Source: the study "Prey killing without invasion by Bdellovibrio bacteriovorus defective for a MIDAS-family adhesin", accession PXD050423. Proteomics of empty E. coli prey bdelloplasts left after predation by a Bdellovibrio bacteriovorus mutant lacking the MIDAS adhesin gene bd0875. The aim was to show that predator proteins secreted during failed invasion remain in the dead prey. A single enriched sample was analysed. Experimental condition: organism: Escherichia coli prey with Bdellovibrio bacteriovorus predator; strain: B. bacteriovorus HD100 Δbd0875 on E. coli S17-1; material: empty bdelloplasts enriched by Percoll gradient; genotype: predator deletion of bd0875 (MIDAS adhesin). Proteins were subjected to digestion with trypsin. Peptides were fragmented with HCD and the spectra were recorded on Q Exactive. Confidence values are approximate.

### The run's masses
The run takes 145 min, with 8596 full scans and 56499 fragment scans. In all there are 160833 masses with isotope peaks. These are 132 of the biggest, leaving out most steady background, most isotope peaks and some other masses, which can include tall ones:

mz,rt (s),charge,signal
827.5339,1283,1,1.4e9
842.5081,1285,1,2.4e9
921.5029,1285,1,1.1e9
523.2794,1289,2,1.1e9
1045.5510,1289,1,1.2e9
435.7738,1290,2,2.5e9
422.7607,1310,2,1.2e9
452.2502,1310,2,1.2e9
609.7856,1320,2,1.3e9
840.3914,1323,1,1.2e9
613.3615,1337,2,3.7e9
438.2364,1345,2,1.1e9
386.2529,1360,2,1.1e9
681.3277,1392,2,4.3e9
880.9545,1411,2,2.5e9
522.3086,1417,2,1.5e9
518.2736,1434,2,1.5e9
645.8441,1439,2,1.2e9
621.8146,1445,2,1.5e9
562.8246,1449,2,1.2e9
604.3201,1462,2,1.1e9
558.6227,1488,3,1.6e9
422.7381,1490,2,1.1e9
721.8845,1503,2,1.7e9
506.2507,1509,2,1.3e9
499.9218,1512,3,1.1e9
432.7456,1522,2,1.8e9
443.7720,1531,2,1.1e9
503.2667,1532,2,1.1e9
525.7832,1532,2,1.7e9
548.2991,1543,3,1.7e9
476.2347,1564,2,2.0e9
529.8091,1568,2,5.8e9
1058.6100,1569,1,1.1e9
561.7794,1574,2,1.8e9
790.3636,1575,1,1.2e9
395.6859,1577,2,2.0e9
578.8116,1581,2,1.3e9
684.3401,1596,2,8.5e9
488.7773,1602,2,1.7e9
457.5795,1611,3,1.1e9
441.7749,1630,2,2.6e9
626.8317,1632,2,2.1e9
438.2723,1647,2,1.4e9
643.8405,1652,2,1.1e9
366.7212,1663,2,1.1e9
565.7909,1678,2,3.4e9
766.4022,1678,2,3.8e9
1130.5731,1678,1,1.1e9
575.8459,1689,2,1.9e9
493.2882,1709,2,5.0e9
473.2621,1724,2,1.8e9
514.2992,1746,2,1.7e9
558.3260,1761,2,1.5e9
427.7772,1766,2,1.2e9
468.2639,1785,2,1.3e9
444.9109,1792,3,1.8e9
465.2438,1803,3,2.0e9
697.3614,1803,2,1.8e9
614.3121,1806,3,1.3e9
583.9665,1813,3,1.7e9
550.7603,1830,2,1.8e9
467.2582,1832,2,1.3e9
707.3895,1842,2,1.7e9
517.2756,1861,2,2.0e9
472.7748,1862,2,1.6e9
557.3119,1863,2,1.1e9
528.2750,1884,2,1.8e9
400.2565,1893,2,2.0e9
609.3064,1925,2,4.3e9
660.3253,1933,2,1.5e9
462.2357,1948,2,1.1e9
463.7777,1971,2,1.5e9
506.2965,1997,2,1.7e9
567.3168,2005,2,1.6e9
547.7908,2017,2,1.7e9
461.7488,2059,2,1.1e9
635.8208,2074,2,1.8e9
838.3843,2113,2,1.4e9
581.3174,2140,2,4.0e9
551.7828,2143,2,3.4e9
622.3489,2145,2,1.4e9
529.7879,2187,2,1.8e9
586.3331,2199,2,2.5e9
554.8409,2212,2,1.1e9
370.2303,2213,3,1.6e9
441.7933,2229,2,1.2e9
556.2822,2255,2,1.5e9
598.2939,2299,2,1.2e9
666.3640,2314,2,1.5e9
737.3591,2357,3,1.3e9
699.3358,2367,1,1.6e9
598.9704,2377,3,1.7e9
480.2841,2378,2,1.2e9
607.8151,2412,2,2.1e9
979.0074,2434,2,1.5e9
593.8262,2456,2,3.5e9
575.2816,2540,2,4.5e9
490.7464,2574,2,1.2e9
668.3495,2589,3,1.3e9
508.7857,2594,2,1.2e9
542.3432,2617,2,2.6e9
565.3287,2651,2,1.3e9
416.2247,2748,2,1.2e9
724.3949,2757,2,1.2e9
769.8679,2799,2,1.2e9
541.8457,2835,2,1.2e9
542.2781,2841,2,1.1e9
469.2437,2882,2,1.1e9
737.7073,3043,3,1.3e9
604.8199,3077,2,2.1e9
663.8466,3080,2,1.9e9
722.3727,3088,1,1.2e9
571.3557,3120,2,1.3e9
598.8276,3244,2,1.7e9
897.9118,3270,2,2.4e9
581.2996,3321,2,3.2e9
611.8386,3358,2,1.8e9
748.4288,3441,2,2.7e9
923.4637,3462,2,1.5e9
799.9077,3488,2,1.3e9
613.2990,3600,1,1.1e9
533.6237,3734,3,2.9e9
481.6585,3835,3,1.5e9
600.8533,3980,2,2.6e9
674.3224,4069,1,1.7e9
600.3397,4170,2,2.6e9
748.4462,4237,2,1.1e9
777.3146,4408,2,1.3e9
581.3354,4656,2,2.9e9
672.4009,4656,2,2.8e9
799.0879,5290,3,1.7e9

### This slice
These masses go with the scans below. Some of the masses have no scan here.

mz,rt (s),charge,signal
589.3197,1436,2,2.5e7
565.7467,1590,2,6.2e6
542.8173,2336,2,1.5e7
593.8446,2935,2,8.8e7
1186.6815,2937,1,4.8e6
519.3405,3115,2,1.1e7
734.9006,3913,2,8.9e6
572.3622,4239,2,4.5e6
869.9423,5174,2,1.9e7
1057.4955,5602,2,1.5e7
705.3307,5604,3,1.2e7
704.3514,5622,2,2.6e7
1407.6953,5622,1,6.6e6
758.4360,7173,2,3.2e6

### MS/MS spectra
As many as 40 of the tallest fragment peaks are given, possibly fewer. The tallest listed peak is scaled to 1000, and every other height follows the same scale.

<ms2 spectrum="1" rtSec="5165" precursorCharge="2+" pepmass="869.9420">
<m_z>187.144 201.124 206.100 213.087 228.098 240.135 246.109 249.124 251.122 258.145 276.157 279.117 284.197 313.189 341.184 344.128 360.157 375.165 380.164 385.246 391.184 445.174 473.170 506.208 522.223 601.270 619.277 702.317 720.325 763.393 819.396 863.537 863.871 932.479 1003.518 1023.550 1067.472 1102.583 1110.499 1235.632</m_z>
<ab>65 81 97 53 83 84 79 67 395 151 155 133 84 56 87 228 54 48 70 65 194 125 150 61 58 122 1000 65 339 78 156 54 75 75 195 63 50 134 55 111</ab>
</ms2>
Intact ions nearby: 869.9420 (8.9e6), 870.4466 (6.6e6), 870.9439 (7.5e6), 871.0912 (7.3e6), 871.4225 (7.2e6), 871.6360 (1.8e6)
Proposed sequence: MFTGSIVAIVTPMDEK
Match confidence: 0.50
Next best: MFTGSIVALVTPMDEK [0.50]
Ions assigned for the first candidate: internal-SI (201.12), internal-TGS-H2O (228.10), internal-TGS (246.11), internal-FT (249.12), a2+ (251.12), y2-H2O+ (258.15), y2+ (276.16), b2+ (279.12), internal-IVA (284.20), internal-PMD (344.13), b3+ (380.16), internal-AIVT (385.25), y3+ (391.18), internal-TPMD (445.17), internal-PMDE (473.17), b5-H2O+ (506.21), y4+ (522.22), y5-H2O+ (601.27), y5+ (619.28), y6-H2O+ (702.32), y6+ (720.33), y7+ (819.40), y8+ (932.48), y9+ (1003.52), y10+ (1102.58)

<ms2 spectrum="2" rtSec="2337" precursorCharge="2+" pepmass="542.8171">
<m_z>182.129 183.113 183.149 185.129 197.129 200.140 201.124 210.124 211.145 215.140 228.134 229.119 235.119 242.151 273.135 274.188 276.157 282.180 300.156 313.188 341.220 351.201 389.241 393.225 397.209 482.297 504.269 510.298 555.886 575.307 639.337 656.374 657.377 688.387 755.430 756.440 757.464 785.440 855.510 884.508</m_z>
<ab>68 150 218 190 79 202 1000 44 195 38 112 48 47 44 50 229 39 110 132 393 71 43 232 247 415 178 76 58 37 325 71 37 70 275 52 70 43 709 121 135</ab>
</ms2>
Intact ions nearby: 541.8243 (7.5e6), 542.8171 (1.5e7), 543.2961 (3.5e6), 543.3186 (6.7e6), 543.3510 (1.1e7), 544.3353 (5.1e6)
Proposed sequence: TVVPLADLEK
Match confidence: 0.98
Next best: n/a
Ions assigned: b2-H2O+ (183.11), internal-PL-CO (183.15), internal-LA (185.13), internal-VP (197.13), b2+ (201.12), internal-PL (211.15), internal-DL (229.12), y2+ (276.16), b3-H2O+ (282.18), internal-LAD (300.16), y3+ (389.24), y7++ (393.23), internal-PLAD (397.21), y4+ (504.27), y5+ (575.31), internal-PLADLE (639.34), y6+ (688.39), y7+ (785.44), y8+ (884.51)

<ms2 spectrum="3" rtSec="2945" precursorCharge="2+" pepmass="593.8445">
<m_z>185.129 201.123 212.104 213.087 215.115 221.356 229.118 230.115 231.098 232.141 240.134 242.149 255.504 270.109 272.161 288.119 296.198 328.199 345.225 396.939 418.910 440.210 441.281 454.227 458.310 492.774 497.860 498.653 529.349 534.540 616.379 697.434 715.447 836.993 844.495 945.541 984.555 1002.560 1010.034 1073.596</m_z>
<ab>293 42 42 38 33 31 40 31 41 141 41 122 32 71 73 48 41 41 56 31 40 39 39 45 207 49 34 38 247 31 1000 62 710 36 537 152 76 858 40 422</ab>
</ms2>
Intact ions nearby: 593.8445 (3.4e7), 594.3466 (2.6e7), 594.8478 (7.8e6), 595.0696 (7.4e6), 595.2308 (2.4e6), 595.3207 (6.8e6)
Proposed sequence: LAGTEVSALLGR
Match confidence: 0.99
Next best: n/a
Ions assigned: b2+ (185.13), internal-EV-CO (201.12), internal-AGT-H2O (212.10), internal-TE-H2O (213.09), y2-NH3+ (215.12), internal-EV (229.12), internal-AGT (230.12), internal-TE (231.10), y2+ (232.14), b3+ (242.15), internal-GTE-H2O (270.11), internal-SAL (272.16), internal-GTE (288.12), y3-NH3+ (328.20), y3+ (345.23), y4-NH3+ (441.28), b5-H2O+ (454.23), y4+ (458.31), y10-H2O++ (492.77), y5+ (529.35), y6+ (616.38), y7-H2O+ (697.43), y7+ (715.45), y8+ (844.50), y9+ (945.54), y10-H2O+ (984.56), y10+ (1002.56), y11+ (1073.60)

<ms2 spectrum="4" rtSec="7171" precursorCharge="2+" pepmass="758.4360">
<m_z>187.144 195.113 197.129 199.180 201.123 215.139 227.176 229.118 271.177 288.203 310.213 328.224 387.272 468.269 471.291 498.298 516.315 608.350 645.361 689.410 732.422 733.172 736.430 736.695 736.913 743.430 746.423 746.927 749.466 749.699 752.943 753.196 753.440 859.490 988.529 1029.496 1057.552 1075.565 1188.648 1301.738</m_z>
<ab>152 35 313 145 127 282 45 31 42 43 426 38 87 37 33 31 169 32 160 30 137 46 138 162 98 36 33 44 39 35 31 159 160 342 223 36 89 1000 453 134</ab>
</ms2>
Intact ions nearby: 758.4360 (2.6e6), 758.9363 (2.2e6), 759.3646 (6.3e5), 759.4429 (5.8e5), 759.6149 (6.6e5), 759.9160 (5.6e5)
Proposed sequence: LTLLSETLEEVLR
Match confidence: 0.99
Next best: n/a
Ions assigned: a2+ (187.14), b2-H2O+ (197.13), internal-LL-CO (199.18), internal-LS (201.12), b2+ (215.14), internal-LL (227.18), internal-EV (229.12), y2-NH3+ (271.18), y2+ (288.20), b3-H2O+ (310.21), b3+ (328.22), y3+ (387.27), y4+ (516.32), y5+ (645.36), y7+ (859.49), y8+ (988.53), y9-H2O+ (1057.55), y9+ (1075.57), y10+ (1188.65), y11+ (1301.74)

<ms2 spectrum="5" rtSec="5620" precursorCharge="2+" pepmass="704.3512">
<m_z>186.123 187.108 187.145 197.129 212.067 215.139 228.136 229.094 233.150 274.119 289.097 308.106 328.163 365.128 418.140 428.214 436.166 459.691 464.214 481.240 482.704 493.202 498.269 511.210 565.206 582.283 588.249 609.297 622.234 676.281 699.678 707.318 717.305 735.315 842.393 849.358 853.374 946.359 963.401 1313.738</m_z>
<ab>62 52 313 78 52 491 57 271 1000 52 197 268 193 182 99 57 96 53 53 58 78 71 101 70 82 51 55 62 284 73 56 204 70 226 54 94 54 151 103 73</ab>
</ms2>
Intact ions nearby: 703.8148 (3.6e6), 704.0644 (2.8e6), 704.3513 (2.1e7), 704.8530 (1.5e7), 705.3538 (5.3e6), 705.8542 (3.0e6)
Proposed sequence: FC(cam)GAEGLNNVITL
Match confidence: 0.99
Next best: n/a
Ions assigned: y2-H2O+ (215.14), internal-LN (228.14), internal-NN (229.09), y2+ (233.15), internal-C(cam)GA (289.10), b2+ (308.11), internal-NNV (328.16), b3+ (365.13), internal-C(cam)GAE (418.14), b4+ (436.17), b5+ (565.21), b6+ (622.23), a7+ (707.32), b7-H2O+ (717.31), b7+ (735.32), b8+ (849.36), b9+ (963.40)

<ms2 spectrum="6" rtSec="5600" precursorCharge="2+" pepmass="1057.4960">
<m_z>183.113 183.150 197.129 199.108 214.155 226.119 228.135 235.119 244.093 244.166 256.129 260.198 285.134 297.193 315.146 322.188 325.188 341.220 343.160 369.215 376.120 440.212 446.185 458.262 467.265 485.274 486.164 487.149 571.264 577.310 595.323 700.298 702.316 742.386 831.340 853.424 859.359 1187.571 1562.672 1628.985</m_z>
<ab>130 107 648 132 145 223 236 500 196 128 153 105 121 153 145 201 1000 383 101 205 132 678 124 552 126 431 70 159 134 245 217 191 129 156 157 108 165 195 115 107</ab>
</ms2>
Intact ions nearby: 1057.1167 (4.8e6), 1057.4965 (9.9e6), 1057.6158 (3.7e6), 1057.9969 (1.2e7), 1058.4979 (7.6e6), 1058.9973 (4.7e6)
Proposed sequence: AGVPVQDMEMWQFHPTGIA
Match confidence: 0.90
Next best: n/a
Ions assigned: b3+ (228.14), internal-PTG (256.13), a4+ (297.19), b4+ (325.19), internal-VQD (343.16), internal-PTGI (369.22), internal-DME (376.12), internal-PVQD (440.21), internal-MWQ (446.19), y5+ (458.26), y6-H2O+ (577.31), y6+ (595.32), internal-PVQDME (700.30), y7+ (742.39), y8-NH3+ (853.42), y10+ (1187.57), y13+ (1562.67)

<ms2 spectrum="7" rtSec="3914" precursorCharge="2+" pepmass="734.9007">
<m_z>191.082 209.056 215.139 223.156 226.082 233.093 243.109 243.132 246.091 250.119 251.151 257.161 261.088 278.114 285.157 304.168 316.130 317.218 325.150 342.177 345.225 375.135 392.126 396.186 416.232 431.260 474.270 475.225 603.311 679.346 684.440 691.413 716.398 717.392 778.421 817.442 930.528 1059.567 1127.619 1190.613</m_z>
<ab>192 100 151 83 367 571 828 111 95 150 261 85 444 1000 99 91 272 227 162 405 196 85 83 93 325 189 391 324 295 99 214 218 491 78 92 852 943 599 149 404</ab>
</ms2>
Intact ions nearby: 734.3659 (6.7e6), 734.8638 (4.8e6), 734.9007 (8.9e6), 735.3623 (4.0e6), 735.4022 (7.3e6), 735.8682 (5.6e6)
Proposed sequence: NQVALVSQNVHLF
Match confidence: 0.70
Next best: n/a
Ions assigned: b2-NH3+ (226.08), b2+ (243.11), b3-NH3+ (325.15), b3+ (342.18), b4-NH3+ (396.19), y3+ (416.23), y10+ (1127.62), b11+ (1190.61)

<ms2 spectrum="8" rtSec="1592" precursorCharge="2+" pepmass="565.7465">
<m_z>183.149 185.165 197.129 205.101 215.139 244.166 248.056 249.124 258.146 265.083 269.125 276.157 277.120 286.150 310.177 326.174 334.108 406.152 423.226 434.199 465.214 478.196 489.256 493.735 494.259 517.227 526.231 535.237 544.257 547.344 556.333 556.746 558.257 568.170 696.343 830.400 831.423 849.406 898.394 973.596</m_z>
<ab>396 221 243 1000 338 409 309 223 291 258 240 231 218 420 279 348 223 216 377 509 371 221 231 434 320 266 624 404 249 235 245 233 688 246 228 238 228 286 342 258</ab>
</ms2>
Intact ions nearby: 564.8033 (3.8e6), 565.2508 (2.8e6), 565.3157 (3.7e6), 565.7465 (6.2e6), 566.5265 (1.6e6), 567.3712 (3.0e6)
Proposed sequence: TMSDMAAFEK
Match confidence: 0.99
Next best: n/a
Ions assigned: a2+ (205.10), y2-H2O+ (258.15), y2+ (276.16), internal-MSD (334.11), y3+ (423.23), y4+ (494.26), precursor-H2O++ (556.75), y6+ (696.34), y8+ (898.39)

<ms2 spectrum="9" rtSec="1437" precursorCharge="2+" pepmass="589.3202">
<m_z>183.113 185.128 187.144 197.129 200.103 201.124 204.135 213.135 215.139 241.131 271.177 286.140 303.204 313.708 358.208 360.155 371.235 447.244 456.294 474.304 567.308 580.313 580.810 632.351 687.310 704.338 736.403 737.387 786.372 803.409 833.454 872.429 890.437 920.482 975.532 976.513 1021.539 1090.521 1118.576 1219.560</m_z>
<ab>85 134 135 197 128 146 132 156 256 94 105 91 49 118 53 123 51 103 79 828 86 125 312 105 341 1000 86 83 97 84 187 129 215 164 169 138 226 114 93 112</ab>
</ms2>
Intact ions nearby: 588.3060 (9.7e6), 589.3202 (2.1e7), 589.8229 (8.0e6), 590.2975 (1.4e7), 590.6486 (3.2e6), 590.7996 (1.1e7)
Proposed sequence: RTSPFDVSIR
Match confidence: 0.99
Next best: n/a
Ions assigned: internal-SI-H2O (183.11), internal-SI (201.12), b2-NH3+ (241.13), y2-NH3+ (271.18), internal-TSP (286.14), y3-NH3+ (358.21), internal-PFD (360.16), y4-H2O+ (456.29), y4+ (474.30), precursor-H2O++ (580.31), precursor-NH3++ (580.81), b6-NH3+ (687.31), b6+ (704.34), y6+ (736.40), b7-NH3+ (786.37), b7+ (803.41), y7+ (833.45), b8-H2O+ (872.43), b8+ (890.44), y8+ (920.48), y9+ (1021.54)

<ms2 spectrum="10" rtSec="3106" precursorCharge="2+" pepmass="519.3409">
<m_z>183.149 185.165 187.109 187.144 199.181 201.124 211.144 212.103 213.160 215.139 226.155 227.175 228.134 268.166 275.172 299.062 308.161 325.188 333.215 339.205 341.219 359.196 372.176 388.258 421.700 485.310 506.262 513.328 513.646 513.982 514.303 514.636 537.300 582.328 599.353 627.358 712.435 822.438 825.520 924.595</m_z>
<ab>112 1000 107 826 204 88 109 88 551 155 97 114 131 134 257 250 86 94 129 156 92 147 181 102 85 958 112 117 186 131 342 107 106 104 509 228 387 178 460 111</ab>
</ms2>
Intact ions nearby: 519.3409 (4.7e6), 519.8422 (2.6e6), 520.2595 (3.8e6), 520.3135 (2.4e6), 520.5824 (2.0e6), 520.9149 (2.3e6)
Proposed sequence: IVIINPLGAK
Match confidence: 0.99
Next best: n/a
Ions assigned: internal-PL-CO (183.15), a2+ (185.17), internal-II-CO (199.18), y2-NH3+ (201.12), internal-PL (211.14), internal-NP (212.10), b2+ (213.16), internal-II (227.18), internal-IN (228.13), internal-PLG (268.17), y3+ (275.17), internal-INP (325.19), internal-PLGA (339.21), internal-IIN (341.22), y4+ (388.26), y5+ (485.31), y6-NH3+ (582.33), y6+ (599.35), y7+ (712.44), y8+ (825.52), y9+ (924.60)

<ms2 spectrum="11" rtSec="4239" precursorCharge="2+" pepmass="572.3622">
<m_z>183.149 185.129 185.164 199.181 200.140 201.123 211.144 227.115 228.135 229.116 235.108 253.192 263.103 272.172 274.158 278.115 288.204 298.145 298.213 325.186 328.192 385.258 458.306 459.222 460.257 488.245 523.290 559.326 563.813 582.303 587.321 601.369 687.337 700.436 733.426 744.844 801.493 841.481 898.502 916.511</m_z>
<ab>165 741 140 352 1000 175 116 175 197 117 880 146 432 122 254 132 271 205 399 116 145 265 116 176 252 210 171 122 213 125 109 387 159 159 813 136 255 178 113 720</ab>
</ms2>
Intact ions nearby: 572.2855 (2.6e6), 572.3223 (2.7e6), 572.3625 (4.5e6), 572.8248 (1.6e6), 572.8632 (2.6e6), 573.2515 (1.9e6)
Proposed sequence: IALIPLGGYVK
Match confidence: 0.70
Next best: n/a
Ions assigned: b2+ (185.13), b3+ (298.21), y5+ (523.29), y7+ (733.43)

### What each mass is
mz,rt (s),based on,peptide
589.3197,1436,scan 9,RTSPFDVSIR
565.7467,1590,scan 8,TMSDMAAFEK
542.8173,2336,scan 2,TVVPLADLEK
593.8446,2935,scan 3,LAGTEVSALLGR
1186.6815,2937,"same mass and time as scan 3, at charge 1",LAGTEVSALLGR
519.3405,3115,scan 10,IVIINPLGAK
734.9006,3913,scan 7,NQVALVSQNVHLF (uncertain)
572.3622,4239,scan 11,IALIPLGGYVK (uncertain)
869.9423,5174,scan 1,MFTGSIVAIVTPMDEK (I or L uncertain)
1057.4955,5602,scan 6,AGVPVQDMEMWQFHPTGIA
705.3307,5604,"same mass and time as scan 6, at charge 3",AGVPVQDMEMWQFHPTGIA
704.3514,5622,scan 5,FC(cam)GAEGLNNVITL
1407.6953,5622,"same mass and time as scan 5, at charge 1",FC(cam)GAEGLNNVITL
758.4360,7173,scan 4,LTLLSETLEEVLR